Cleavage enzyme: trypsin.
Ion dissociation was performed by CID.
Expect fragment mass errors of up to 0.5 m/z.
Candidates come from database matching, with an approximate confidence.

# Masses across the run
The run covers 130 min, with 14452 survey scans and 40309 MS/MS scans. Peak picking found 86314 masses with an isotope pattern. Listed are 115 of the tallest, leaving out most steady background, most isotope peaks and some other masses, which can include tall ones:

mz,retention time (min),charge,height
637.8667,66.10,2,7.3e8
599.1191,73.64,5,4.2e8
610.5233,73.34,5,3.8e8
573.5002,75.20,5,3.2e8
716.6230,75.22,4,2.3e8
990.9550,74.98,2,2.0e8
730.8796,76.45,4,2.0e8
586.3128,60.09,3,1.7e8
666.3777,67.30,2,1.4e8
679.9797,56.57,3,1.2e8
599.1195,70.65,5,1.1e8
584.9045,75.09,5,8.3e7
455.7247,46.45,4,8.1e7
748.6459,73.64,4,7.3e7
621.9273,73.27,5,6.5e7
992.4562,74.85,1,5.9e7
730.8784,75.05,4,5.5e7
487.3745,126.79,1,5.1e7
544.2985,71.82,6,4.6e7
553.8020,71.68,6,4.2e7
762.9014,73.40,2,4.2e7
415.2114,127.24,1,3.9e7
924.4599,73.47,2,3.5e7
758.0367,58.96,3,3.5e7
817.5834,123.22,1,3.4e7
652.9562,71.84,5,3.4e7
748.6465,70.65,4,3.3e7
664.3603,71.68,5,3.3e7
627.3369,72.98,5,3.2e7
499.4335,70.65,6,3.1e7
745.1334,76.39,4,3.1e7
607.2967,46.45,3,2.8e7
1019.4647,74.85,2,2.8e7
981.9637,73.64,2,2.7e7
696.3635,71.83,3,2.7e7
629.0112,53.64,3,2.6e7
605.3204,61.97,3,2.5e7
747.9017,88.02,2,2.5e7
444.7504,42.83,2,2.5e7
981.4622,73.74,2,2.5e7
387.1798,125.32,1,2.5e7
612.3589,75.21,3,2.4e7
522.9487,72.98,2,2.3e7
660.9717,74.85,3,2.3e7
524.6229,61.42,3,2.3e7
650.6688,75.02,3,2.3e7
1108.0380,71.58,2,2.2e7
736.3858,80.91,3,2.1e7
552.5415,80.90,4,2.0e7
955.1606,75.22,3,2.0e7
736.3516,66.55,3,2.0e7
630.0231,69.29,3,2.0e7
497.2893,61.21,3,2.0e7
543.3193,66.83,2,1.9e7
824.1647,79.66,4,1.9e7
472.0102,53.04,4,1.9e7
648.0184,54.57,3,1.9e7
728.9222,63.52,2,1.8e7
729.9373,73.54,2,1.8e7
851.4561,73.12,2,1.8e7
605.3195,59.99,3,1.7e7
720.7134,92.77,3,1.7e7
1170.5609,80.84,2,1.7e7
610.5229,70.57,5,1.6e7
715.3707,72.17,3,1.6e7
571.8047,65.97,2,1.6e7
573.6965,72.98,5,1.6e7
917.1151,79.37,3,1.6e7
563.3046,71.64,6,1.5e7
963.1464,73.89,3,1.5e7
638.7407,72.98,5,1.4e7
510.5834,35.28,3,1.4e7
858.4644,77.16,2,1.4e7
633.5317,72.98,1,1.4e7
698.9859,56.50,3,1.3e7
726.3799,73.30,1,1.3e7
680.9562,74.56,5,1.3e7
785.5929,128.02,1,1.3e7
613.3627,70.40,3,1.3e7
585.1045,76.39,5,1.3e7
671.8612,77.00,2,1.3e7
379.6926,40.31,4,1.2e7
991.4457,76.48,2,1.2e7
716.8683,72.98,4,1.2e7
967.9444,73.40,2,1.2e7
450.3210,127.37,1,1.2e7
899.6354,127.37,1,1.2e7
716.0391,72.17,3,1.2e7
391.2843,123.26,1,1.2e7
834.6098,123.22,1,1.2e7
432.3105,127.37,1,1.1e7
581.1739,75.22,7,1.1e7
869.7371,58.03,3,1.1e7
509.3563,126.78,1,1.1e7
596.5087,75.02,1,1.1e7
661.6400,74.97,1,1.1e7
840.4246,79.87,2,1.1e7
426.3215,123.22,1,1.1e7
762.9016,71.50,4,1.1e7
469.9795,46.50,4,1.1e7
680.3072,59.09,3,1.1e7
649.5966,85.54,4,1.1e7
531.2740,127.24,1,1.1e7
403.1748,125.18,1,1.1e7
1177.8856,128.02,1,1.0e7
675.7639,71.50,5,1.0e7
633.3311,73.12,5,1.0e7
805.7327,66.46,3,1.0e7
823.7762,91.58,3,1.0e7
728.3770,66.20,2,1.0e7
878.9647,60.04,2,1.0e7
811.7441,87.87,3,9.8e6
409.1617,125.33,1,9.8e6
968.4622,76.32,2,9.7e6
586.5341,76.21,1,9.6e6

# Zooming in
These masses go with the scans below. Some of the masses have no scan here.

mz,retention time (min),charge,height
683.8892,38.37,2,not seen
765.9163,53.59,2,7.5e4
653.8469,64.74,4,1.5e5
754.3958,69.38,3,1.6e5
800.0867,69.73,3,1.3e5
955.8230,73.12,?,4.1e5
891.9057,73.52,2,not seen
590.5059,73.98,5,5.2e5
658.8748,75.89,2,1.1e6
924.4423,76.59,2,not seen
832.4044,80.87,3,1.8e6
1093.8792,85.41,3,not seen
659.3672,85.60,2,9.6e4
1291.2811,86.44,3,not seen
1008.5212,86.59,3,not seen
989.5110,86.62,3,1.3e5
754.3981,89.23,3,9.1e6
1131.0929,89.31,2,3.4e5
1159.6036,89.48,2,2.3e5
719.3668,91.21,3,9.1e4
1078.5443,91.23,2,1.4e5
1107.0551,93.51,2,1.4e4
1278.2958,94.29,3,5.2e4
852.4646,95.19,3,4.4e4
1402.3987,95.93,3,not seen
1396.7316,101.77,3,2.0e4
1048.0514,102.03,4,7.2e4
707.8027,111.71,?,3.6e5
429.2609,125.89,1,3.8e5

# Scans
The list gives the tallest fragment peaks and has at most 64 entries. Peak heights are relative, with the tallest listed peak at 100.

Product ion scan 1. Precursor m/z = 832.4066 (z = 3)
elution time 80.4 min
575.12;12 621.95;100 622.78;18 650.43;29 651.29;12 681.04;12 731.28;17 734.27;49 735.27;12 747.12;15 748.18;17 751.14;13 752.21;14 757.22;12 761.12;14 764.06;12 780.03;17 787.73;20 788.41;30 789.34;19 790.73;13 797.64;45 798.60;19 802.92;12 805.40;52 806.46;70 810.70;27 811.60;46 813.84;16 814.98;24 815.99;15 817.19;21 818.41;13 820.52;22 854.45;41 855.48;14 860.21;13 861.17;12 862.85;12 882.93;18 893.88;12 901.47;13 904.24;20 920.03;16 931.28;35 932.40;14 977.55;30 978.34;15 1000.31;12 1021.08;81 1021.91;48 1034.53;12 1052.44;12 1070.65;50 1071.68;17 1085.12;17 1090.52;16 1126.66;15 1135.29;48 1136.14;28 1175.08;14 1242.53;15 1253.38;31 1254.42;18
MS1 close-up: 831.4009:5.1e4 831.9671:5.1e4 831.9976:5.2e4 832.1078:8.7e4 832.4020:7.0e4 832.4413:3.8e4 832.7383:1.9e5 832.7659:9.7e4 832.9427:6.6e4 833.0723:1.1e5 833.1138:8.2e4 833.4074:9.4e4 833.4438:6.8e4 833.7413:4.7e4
Proposed sequence: [+57.0215]-GKEEEFDFDVPEDLGPLQFVK
Reliability: 50%
Matched peaks:
mz,ion
621.95,y11++
731.28,y6 or b12-H2O++
788.41,y7
789.34,y7 isotope
797.64,b13++
854.45,b14++
860.21,y15++
882.93,b15++
901.47,y8
931.28,b16++
1175.08,b20++
1242.53,y11
1253.38,b10
1254.42,b10 isotope

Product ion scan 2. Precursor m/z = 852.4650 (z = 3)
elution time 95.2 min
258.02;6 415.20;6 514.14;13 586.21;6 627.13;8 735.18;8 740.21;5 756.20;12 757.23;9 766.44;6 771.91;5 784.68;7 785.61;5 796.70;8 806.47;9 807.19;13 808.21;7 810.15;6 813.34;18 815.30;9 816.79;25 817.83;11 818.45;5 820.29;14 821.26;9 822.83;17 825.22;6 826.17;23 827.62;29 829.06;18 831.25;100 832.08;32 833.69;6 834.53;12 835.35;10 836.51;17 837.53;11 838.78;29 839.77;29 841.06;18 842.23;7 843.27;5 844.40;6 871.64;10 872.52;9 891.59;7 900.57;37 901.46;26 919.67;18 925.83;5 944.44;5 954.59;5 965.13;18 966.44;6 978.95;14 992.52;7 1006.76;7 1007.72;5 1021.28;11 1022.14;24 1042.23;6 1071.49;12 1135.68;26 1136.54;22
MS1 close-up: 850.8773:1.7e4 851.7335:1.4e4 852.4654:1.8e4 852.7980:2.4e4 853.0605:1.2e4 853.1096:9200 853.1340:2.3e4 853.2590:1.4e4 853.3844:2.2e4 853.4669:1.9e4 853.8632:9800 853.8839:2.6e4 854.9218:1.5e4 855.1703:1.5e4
Proposed sequence: [+57.0215]-DIEVLEGMPLFAELSGNLVPVKK
Reliability: 40%
Matched peaks:
mz,ion
415.20,b3
514.14,b4
627.13,b5
756.20,b6
806.47,y15++
813.34,b7
836.51,y8-H2O
837.53,y8-H2O isotope
900.57,y17++
944.44,b8
965.13,y18++
1071.49,y20++
1135.68,y21++

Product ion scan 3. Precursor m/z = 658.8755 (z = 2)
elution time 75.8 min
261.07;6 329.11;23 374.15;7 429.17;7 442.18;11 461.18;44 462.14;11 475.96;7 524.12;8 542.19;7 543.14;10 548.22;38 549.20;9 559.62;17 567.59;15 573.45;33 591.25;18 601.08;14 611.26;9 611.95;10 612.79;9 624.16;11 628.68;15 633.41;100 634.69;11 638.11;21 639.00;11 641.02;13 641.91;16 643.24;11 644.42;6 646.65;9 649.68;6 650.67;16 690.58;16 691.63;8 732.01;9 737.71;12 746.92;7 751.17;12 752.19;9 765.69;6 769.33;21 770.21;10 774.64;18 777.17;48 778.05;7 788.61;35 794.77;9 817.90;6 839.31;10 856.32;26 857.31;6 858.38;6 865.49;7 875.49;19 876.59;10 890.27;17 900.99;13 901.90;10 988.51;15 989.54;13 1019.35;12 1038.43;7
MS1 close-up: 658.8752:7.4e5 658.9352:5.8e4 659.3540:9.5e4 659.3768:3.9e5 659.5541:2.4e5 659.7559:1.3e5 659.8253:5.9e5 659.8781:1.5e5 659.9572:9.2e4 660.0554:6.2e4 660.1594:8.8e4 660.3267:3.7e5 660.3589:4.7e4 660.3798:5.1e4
Proposed sequence: NDVLTLLSSINK
Reliability: 99%
Matched peaks:
mz,ion
261.07,y2
329.11,b3
374.15,y3
429.17,y8-H2O++
442.18,b4
461.18,y4
462.14,y4 isotope
543.14,b5
548.22,y5
549.20,y5 isotope
769.33,b7
770.21,b7 isotope
839.31,b8-NH3
856.32,b8
857.31,b8 isotope
875.49,y8
876.59,y8 isotope
988.51,y9
1038.43,b10-H2O

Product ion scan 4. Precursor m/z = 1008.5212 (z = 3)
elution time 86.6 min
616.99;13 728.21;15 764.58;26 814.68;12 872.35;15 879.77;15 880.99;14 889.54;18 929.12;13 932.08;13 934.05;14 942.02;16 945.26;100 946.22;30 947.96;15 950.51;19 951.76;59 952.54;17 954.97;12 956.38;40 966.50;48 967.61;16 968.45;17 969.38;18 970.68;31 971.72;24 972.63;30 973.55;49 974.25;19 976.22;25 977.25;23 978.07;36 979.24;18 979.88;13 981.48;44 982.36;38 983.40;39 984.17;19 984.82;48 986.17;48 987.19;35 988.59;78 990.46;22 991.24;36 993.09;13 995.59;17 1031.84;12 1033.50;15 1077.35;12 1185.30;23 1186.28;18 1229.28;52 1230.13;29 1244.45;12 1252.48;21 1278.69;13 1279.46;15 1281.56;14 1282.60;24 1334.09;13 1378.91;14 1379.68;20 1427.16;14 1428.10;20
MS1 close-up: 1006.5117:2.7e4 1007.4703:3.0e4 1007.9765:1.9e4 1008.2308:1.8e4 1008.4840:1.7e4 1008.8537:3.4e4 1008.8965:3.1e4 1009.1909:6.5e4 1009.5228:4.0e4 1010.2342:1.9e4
Proposed sequence: [+57.0215]-LPAEVSPINYSLC[+57.0215]LKPDLLDFTFEGK
Reliability: 30%
Matched peaks:
mz,ion
728.21,y6
872.35,b15++
942.02,y16++
956.38,y8
978.07,b17++
1229.28,y21++
1278.69,y22++
1281.56,y11
1378.91,y24++
1427.16,y25++

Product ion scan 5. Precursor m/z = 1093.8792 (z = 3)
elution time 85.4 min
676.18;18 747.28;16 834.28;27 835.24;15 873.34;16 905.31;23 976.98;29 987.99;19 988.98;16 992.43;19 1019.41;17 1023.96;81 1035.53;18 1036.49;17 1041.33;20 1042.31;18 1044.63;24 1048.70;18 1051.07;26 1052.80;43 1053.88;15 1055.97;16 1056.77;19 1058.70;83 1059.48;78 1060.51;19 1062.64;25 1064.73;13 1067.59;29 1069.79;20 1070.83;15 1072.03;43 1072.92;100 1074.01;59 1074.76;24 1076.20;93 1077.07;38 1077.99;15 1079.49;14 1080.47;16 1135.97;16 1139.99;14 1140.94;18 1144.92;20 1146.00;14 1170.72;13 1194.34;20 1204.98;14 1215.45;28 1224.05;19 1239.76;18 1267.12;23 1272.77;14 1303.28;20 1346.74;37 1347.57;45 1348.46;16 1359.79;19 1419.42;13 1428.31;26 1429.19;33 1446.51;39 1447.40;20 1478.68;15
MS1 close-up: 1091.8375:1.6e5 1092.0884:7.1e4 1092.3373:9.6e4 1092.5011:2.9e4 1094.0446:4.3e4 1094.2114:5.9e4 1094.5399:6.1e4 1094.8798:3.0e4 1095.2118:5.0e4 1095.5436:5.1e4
Proposed sequence: LLVVYPWTQRYFDSFGDLSSASAIM[+15.9949]GN[+0.9840]PK
Reliability: 75%
Matched peaks:
mz,ion
676.18,y6
747.28,y7
834.28,y8
835.24,y8 isotope
905.31,y9
992.43,y10
1044.63,b17++
1079.49,y11
1144.92,b19++
1204.98,y22++
1239.76,b10-NH3
1267.12,b22++
1346.74,y24++
1428.31,y25++

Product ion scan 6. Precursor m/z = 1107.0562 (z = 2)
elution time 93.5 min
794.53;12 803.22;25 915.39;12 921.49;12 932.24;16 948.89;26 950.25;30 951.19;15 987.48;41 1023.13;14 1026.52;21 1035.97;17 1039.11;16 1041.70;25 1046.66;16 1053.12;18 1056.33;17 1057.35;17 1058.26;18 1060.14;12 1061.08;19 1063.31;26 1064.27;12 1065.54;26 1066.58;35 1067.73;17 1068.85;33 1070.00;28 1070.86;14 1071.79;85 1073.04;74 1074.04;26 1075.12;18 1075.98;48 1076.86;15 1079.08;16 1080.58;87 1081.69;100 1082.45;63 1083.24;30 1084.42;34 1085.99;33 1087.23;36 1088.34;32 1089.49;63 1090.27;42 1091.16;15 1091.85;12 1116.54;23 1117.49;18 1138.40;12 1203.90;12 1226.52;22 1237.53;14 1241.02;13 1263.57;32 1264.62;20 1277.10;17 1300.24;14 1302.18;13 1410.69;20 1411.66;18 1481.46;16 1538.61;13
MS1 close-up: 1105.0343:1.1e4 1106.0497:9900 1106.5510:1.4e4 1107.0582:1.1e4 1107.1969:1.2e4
Proposed sequence: [+57.0215]-C[+57.0215]VEQTGAFFEPTLAALFVR
Reliability: 30%
Lower-ranked matches: C[+57.0215]VE[+57.0215]QTGAFFEPTLAALFVR [5%]
The doubt is over which residue is modified.
Matched peaks for the first candidate:
mz,ion
803.22,b7
932.24,b8-H2O
948.89,y17++
950.25,b8
951.19,b8 isotope
987.48,y9
1116.54,y10
1117.49,y10 isotope
1226.52,b10
1263.57,y11
1264.62,y11 isotope
1410.69,y12
1411.66,y12 isotope
1538.61,y14

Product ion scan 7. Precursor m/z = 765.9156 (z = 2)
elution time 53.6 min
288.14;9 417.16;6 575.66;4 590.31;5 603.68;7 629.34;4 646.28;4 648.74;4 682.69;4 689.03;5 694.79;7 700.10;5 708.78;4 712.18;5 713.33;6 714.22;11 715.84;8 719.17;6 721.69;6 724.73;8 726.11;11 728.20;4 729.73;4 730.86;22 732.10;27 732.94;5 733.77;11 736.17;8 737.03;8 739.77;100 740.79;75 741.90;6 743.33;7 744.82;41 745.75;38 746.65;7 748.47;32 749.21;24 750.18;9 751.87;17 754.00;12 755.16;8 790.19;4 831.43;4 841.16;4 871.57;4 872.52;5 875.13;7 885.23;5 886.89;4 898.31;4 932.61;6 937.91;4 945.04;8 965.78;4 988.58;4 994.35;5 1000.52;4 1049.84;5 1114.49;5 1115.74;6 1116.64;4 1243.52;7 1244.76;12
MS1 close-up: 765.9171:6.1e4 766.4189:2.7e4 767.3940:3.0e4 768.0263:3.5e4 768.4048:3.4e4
Proposed sequence: GRLLPYVAEDELR
Reliability: 90%
Matched peaks:
mz,ion
288.14,y2
417.16,y3
714.22,y6-H2O
732.10,y6
732.94,y6 isotope
831.43,y7
994.35,y8
1114.49,b10
1243.52,b11

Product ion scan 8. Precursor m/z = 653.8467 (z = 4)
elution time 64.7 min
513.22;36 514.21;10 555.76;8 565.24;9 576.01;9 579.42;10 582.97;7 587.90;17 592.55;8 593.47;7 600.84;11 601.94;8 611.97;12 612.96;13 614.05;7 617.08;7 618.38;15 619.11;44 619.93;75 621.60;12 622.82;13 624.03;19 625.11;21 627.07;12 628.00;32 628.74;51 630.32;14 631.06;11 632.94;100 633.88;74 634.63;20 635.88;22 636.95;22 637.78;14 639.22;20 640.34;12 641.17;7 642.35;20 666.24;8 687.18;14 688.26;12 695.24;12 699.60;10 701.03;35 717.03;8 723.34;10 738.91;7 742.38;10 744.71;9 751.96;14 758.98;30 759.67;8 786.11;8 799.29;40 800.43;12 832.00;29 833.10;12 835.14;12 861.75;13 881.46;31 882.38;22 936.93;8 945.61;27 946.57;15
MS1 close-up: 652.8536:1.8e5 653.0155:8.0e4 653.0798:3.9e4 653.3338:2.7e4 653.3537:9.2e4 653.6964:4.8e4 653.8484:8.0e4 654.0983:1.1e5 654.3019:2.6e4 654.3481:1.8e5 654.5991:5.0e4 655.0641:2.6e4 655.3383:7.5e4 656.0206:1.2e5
Proposed sequence: RSGLVPIQVC[+57.0215]EMLSKPSIFHDAK
Reliability: 99%
Matched peaks:
mz,ion
513.22,b5
514.21,b5 isotope
555.76,b10++
701.03,y18+++
723.34,b7
742.38,b13++
751.96,y13++
786.11,b14++
799.29,b21+++
832.00,y14++
881.46,y15++
945.61,y16++

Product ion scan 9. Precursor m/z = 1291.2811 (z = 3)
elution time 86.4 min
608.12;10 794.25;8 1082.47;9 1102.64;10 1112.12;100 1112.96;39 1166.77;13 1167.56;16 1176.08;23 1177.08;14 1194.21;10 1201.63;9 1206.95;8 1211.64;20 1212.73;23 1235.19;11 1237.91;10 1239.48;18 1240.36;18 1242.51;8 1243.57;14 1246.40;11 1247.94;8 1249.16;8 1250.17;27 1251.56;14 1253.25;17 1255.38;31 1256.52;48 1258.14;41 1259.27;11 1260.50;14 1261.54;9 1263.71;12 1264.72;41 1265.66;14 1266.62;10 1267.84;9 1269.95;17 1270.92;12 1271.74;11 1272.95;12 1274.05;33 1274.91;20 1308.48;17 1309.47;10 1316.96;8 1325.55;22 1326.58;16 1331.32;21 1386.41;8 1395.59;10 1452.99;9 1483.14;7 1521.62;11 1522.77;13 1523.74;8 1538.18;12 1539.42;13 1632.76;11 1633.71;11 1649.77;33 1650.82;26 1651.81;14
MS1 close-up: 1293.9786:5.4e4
Proposed sequence: QLETVRELLENPVQPINDM[+15.9949]SYFGC[+57.0215]LDSVMENSK
Reliability: 90%
Matched peaks:
mz,ion
608.12,y5
794.25,y7
1082.47,b9
1112.12,y19++
1176.08,y20++
1211.64,b10
1239.48,y11
1243.57,b21++
1274.05,y22++
1316.96,b22++
1325.55,b11
1326.58,b11 isotope
1331.32,y23++
1386.41,y12
1395.59,y24++
1521.62,b13
1632.76,b28++ or b14-NH3
1649.77,b14
1650.82,b14 isotope

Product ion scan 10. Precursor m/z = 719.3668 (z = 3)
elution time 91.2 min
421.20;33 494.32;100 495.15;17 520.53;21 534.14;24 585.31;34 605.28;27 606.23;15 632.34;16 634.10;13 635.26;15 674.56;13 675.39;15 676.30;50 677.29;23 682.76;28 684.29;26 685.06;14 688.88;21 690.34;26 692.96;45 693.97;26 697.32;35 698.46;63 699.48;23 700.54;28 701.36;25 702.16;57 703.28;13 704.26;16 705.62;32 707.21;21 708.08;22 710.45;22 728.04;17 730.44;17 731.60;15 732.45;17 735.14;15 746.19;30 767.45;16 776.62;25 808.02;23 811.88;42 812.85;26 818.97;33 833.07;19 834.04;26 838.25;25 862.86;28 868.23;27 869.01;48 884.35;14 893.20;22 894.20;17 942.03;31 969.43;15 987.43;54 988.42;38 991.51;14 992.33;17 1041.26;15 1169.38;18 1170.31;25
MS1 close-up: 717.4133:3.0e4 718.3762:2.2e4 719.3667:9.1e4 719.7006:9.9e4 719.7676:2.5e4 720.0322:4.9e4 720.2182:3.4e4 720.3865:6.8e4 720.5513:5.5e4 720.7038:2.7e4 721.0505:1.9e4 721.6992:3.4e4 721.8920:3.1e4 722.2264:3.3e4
Proposed sequence: C[+57.0215]VEQTGAFFEPTLAALFVR
Reliability: 99%
Matched peaks:
mz,ion
421.20,y3
494.32,y9++
534.14,y4
585.31,b10++
605.28,y5
632.34,y11++
676.30,y6
677.29,y6 isotope
684.29,b12++
705.62,y12++
746.19,b7
767.45,b14-H2O++
811.88,b15++
868.23,b16++
884.35,y16++
893.20,b8
942.03,b17++
987.43,y9
988.42,y9 isotope
991.51,b18++
1169.38,b10

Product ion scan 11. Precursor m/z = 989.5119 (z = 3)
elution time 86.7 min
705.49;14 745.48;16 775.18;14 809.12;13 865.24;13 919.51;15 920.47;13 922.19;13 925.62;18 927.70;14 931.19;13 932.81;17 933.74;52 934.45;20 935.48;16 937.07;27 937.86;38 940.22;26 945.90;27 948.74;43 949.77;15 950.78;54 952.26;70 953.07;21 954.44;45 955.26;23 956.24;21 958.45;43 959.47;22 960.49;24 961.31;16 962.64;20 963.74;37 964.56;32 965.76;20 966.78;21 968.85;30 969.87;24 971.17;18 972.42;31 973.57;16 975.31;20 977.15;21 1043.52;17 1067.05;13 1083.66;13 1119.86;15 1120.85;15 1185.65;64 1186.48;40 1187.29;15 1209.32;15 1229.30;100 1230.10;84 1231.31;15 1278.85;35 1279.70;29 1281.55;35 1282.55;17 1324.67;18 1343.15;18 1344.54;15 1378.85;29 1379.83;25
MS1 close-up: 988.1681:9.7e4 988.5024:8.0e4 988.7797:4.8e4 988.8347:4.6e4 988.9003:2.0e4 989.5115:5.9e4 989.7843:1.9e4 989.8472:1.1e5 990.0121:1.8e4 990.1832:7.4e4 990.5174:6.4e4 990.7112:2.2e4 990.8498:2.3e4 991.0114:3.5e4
Proposed sequence: LPAEVSPINYSLC[+57.0215]LKPDLLDFTFEGK
Reliability: 90%
Matched peaks:
mz,ion
952.26,y25+++
1185.65,y20++
1229.30,y21++
1278.85,y22++
1281.55,y11
1282.55,y11 isotope
1343.15,y23++
1378.85,y24++

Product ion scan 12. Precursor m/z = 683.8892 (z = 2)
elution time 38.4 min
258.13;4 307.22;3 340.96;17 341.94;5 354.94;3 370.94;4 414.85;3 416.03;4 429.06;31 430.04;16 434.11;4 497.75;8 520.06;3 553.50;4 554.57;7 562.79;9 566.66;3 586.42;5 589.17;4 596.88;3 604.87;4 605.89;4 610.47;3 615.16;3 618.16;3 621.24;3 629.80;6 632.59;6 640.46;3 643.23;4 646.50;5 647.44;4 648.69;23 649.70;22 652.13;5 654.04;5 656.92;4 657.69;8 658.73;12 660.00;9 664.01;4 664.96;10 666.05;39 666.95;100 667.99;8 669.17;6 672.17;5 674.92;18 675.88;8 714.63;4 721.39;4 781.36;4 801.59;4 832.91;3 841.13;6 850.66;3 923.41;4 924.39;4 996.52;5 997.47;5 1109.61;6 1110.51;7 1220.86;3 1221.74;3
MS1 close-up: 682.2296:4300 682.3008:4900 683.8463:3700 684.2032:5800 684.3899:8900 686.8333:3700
Proposed sequence: [+57.0215]-VTGESHIGGVLLK
Reliability: 35%
Matched peaks:
mz,ion
258.13,b2
497.75,b10++
586.42,y6
674.92,parent-H2O++
781.36,b7
923.41,y9
1109.61,y11

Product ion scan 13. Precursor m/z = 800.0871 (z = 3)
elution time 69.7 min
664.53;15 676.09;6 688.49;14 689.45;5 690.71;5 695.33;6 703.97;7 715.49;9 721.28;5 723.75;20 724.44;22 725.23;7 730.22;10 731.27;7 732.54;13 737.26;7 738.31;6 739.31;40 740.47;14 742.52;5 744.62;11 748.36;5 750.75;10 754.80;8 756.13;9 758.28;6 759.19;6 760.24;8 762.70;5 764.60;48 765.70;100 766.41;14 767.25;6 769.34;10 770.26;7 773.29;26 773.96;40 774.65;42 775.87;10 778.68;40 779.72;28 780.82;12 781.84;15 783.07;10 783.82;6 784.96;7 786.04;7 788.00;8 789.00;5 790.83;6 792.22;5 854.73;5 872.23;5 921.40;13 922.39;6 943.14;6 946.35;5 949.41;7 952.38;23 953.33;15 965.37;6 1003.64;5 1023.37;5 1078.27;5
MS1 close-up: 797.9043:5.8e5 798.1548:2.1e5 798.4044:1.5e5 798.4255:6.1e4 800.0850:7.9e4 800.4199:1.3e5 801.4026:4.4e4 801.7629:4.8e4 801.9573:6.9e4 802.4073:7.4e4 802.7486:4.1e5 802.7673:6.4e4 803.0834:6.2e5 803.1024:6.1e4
Proposed sequence: not identified

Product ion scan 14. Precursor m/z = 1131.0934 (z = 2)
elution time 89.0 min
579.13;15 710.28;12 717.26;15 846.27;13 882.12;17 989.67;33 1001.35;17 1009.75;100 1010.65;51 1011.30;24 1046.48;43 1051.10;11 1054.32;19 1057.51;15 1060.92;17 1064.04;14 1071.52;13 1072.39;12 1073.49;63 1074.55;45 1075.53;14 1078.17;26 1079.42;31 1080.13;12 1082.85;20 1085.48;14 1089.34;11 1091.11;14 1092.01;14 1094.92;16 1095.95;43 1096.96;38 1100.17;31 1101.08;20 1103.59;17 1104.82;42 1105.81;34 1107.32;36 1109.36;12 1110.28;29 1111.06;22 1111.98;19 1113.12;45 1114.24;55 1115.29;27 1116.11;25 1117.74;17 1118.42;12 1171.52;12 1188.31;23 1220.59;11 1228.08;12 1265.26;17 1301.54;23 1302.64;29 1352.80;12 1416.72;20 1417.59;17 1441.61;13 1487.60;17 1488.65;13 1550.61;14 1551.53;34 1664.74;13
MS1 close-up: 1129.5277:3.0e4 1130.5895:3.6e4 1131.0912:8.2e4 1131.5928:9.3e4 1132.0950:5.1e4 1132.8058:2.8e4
Proposed sequence: AVLSQFQADLDNLEKEITAR
Reliability: 99%
Matched peaks:
mz,ion
717.26,y6
846.27,y7
882.12,y15++
989.67,y17++
1046.48,y18++
1073.49,y9 or b10
1095.95,y19++
1171.52,b11-NH3 or y10-NH3
1188.31,y10 or b11
1301.54,y11
1302.64,b12
1416.72,y12
1417.59,y12 isotope
1487.60,y13
1488.65,y13 isotope

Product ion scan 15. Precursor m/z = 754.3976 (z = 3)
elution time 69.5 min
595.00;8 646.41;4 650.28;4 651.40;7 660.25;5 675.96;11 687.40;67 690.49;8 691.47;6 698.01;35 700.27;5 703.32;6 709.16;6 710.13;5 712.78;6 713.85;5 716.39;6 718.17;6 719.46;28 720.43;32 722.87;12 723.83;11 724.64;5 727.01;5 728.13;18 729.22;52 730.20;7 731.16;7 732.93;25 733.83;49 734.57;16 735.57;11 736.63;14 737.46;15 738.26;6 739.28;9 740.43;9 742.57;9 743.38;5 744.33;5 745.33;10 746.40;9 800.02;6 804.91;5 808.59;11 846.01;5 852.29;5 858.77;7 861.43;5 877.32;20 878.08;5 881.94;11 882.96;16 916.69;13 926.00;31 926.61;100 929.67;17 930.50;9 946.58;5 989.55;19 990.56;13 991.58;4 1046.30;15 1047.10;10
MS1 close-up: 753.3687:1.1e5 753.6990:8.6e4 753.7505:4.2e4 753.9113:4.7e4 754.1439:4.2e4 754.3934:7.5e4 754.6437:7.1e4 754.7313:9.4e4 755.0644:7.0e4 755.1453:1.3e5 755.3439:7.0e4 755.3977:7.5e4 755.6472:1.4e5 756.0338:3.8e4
The same neutral mass as scan 14, in a different charge state, but 20 min earlier. Recurring here: that scan's y15++, y17++ and y18++.
Proposed sequence: AVLSQFQADLDNLEKEITAR
Reliability: 90%
Matched peaks:
mz,ion
646.41,b6
651.40,y11++
698.01,y18+++
808.59,y14++
881.94,y15++
989.55,y17++
1046.30,y18++

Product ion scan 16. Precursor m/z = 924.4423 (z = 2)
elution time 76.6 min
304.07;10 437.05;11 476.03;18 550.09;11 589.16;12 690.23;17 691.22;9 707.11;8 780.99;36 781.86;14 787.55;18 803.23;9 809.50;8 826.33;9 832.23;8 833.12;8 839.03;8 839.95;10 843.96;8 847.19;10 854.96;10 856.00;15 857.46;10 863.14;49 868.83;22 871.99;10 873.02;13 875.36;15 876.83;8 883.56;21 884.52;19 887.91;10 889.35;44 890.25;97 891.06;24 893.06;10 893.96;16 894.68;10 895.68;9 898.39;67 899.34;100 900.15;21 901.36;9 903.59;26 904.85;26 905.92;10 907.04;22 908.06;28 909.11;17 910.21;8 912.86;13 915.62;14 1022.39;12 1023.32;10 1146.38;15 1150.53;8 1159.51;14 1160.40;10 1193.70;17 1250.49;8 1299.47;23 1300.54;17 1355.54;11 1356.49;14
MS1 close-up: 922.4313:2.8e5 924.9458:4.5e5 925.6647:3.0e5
Proposed sequence: [+57.0215]-DDPLTNLNTAFDVAER
Reliability: 30%
Matched peaks:
mz,ion
304.07,y2
589.16,y5
780.99,y14++
809.50,b7-NH3
826.33,b7
915.62,parent-H2O++
1022.39,y9
1023.32,y9 isotope

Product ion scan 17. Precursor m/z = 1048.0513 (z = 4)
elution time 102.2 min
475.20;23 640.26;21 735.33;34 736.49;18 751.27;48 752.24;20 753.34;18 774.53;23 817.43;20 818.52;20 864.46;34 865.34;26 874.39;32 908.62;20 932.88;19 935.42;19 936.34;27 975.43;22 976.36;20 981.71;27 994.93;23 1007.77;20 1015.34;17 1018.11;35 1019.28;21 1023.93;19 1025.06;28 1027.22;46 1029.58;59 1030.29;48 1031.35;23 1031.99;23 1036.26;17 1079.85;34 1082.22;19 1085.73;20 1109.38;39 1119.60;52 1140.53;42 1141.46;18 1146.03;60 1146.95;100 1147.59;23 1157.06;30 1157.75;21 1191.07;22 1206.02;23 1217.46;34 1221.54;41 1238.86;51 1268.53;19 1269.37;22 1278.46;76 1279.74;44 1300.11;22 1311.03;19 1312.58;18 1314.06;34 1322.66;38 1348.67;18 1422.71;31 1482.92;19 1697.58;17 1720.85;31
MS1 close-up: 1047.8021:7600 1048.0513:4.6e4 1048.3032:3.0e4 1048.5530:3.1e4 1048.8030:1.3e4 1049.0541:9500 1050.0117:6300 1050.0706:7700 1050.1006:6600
Proposed sequence: AVAALLTIPEAEKSPLMSEFQSQISSNPELAAIFESIQK with an M+1 precursor
Reliability: 85%
Matched peaks:
mz,ion
475.20,y4
640.26,b7
751.27,y6
752.24,y6 isotope
817.43,y15++
864.46,y7
935.42,y8
981.71,y18++
1119.60,y10
1146.03,y31+++
1157.75,b22++
1217.46,y33+++
1221.54,b23++
1269.37,b24-H2O++
1278.46,b24++
1312.58,b25-H2O++
1422.71,b27++

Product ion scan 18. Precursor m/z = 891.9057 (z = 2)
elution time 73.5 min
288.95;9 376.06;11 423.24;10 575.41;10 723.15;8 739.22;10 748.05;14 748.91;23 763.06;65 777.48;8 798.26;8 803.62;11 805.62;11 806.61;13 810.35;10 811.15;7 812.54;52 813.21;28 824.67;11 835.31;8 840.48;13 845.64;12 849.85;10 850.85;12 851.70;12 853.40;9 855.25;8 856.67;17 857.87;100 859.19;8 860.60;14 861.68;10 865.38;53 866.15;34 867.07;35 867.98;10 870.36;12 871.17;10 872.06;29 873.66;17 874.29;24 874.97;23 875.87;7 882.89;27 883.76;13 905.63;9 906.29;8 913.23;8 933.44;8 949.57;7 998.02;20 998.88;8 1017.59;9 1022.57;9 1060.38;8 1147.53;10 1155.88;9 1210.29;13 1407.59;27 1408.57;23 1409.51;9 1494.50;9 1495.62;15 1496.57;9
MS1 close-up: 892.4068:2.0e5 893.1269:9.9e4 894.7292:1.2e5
Proposed sequence: C[+57.0215]QSPYSFDEFVLYK
Reliability: 90%
Matched peaks:
mz,ion
288.95,b2
376.06,b3
423.24,y3
723.15,b6
748.05,y12++
798.26,y6
853.40,b7-NH3
870.36,b7
882.89,parent-H2O++
913.23,y7
1060.38,y8
1147.53,y9
1407.59,y11
1408.57,y11 isotope
1494.50,y12

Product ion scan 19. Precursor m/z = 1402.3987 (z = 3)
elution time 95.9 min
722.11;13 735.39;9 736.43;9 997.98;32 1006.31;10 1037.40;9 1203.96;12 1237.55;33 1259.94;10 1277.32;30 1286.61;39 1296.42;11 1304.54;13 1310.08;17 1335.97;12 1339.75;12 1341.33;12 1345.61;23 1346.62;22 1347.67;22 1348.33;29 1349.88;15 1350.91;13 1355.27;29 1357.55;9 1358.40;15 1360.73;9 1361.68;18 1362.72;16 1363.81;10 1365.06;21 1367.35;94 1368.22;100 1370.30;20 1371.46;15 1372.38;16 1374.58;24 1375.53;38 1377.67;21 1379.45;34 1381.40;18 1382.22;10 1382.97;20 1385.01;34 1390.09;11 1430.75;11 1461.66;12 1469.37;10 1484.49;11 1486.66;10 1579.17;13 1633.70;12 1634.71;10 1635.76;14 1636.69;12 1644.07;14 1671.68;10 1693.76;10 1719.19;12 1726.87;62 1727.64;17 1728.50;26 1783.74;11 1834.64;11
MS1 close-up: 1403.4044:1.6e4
Proposed sequence: AVAALLTIPEAEKSPLM[+15.9949]SEFQ[+0.9840]SQISSNPELAAIFESIQK
Reliability: 25%
Lower-ranked matches: AVAALLTIPEAEKSPLM[+15.9949]SEFQSQ[+0.9840]ISSNPELAAIFESIQK [20%]; AVAALLTIPEAEKSPLM[+15.9949]SEFQSQISSN[+0.9840]PELAAIFESIQK [10%]
The doubt is over which residue is modified.
Matched peaks for the first candidate:
mz,ion
735.39,b8-H2O
1286.61,b24++
1345.61,y12
1346.62,y12 isotope
1357.55,y24++
1377.67,b14-NH3
1430.75,b27++
1633.70,y15
1634.71,y15 isotope
1635.76,b31++
1671.68,b32++
1726.87,y31++
1783.74,y32++

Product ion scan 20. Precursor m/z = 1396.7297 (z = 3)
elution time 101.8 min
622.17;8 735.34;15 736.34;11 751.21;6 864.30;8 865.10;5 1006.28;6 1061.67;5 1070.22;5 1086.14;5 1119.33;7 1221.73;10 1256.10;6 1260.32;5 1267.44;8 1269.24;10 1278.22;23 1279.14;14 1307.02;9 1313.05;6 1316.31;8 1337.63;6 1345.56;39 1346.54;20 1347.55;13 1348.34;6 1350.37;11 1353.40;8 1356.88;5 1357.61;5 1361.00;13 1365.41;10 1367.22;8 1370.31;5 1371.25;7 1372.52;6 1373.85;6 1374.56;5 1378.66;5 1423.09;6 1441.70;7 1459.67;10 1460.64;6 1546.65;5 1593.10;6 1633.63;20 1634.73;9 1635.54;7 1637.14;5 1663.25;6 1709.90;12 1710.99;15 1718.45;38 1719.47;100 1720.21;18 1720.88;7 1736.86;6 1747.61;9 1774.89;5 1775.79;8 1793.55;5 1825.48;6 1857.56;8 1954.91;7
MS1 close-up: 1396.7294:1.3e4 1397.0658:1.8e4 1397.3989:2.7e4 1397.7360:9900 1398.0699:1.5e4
Proposed sequence: AVAALLTIPEAEKSPLMSEFQSQISSNPELAAIFESIQK
Reliability: 90%
Matched peaks:
mz,ion
622.17,b7-H2O
735.34,b8-H2O
751.21,y6
864.30,y7
865.10,y7 isotope
1006.28,y9
1221.73,b23++
1269.24,b24-H2O++
1278.22,b24++
1345.56,y12
1346.54,y12 isotope
1365.41,b26++
1459.67,y13
1460.64,y13 isotope
1546.65,y14
1633.63,y15
1634.73,y15 isotope
1718.45,y31++
1719.47,b33++
1774.89,y32++
1825.48,y33++
1857.56,b35++

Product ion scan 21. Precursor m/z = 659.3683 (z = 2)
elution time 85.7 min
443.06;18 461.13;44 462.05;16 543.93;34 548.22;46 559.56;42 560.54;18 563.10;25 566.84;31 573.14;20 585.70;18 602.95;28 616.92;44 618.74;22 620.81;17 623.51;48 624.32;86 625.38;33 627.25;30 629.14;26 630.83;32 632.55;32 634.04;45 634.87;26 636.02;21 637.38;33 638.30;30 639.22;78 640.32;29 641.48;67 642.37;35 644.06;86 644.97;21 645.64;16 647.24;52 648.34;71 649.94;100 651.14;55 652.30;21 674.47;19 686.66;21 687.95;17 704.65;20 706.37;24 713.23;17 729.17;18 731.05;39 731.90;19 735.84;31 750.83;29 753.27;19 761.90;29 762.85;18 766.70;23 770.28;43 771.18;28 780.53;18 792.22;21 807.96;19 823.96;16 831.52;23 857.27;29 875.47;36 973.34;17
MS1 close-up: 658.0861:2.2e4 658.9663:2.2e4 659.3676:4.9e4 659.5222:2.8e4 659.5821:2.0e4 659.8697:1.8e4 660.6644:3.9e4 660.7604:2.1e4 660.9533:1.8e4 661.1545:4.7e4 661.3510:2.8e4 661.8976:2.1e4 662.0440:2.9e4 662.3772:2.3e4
Proposed sequence: unidentified

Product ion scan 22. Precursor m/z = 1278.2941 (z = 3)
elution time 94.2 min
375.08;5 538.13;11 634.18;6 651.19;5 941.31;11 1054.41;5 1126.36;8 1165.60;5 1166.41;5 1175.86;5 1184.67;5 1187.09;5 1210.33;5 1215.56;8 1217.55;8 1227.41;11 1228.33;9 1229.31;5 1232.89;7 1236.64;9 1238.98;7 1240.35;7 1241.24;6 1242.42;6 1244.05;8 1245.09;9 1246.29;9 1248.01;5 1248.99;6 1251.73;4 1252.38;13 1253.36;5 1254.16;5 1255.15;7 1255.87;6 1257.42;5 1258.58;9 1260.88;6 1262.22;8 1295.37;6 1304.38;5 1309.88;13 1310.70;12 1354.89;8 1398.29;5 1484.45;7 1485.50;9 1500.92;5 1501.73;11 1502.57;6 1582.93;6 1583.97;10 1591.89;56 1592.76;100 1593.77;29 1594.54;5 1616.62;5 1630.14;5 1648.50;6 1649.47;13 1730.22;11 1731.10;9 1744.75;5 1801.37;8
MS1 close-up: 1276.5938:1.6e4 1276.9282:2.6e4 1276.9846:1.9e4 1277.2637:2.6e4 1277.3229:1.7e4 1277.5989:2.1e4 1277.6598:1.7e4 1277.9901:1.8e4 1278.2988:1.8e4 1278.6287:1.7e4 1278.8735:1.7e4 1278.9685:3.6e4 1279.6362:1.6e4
Proposed sequence: [+57.0215]-FAVYLPPQAESGKC[+57.0215]PALYWLSGLTC[+57.0215]TEQNFISK
Reliability: 35%
Matched peaks:
mz,ion
375.08,b3
538.13,b4
651.19,b5
1126.36,y9
1227.41,y10
1228.33,y10 isotope
1258.58,y21++
1582.93,y28-H2O++
1591.89,y28++
1648.50,y29++
1730.22,y30++

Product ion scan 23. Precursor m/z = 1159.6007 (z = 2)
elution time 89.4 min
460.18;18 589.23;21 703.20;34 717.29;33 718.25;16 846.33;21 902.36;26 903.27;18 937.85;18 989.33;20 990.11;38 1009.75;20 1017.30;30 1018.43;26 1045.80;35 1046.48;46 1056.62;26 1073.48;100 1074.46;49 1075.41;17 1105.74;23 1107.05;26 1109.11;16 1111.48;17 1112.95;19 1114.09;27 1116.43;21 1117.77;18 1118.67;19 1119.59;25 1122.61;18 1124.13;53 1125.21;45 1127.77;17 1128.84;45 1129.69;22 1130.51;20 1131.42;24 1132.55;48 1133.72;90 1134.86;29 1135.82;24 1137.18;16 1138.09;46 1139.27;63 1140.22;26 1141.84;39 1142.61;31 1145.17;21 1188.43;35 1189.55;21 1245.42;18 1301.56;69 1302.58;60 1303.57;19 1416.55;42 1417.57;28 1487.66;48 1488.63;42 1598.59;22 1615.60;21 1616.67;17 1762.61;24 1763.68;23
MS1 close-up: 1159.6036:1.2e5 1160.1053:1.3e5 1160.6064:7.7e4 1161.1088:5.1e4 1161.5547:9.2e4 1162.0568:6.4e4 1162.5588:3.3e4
Proposed sequence: none found

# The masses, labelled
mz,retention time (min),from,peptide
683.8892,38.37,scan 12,[+57.0215]-VTGESHIGGVLLK (only a guess)
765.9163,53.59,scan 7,GRLLPYVAEDELR
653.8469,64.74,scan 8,RSGLVPIQVC[+57.0215]EMLSKPSIFHDAK
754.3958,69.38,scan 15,AVLSQFQADLDNLEKEITAR
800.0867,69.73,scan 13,unknown
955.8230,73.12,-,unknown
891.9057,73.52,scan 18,C[+57.0215]QSPYSFDEFVLYK
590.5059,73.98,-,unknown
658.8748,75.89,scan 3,NDVLTLLSSINK
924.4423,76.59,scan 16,[+57.0215]-DDPLTNLNTAFDVAER (only a guess)
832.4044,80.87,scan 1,[+57.0215]-GKEEEFDFDVPEDLGPLQFVK (uncertain)
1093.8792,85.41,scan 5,LLVVYPWTQRYFDSFGDLSSASAIM[+15.9949]GN[+0.9840]PK (uncertain)
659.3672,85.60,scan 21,unknown
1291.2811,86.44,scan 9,QLETVRELLENPVQPINDM[+15.9949]SYFGC[+57.0215]LDSVMENSK
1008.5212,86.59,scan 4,[+57.0215]-LPAEVSPINYSLC[+57.0215]LKPDLLDFTFEGK (only a guess)
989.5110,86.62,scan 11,LPAEVSPINYSLC[+57.0215]LKPDLLDFTFEGK
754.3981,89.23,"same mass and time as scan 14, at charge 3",AVLSQFQADLDNLEKEITAR
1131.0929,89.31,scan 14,AVLSQFQADLDNLEKEITAR
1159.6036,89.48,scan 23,unknown
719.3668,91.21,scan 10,C[+57.0215]VEQTGAFFEPTLAALFVR
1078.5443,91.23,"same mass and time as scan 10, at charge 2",C[+57.0215]VEQTGAFFEPTLAALFVR
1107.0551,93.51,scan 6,[+57.0215]-C[+57.0215]VEQTGAFFEPTLAALFVR (only a guess)
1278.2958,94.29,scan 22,[+57.0215]-FAVYLPPQAESGKC[+57.0215]PALYWLSGLTC[+57.0215]TEQNFISK (only a guess)
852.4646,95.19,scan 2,[+57.0215]-DIEVLEGMPLFAELSGNLVPVKK (only a guess)
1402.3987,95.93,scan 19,AVAALLTIPEAEKSPLM[+15.9949]SEFQ[+0.9840]SQISSNPELAAIFESIQK (only a guess)
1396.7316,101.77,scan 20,AVAALLTIPEAEKSPLMSEFQSQISSNPELAAIFESIQK
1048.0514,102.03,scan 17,AVAALLTIPEAEKSPLMSEFQSQISSNPELAAIFESIQK with an M+1 precursor
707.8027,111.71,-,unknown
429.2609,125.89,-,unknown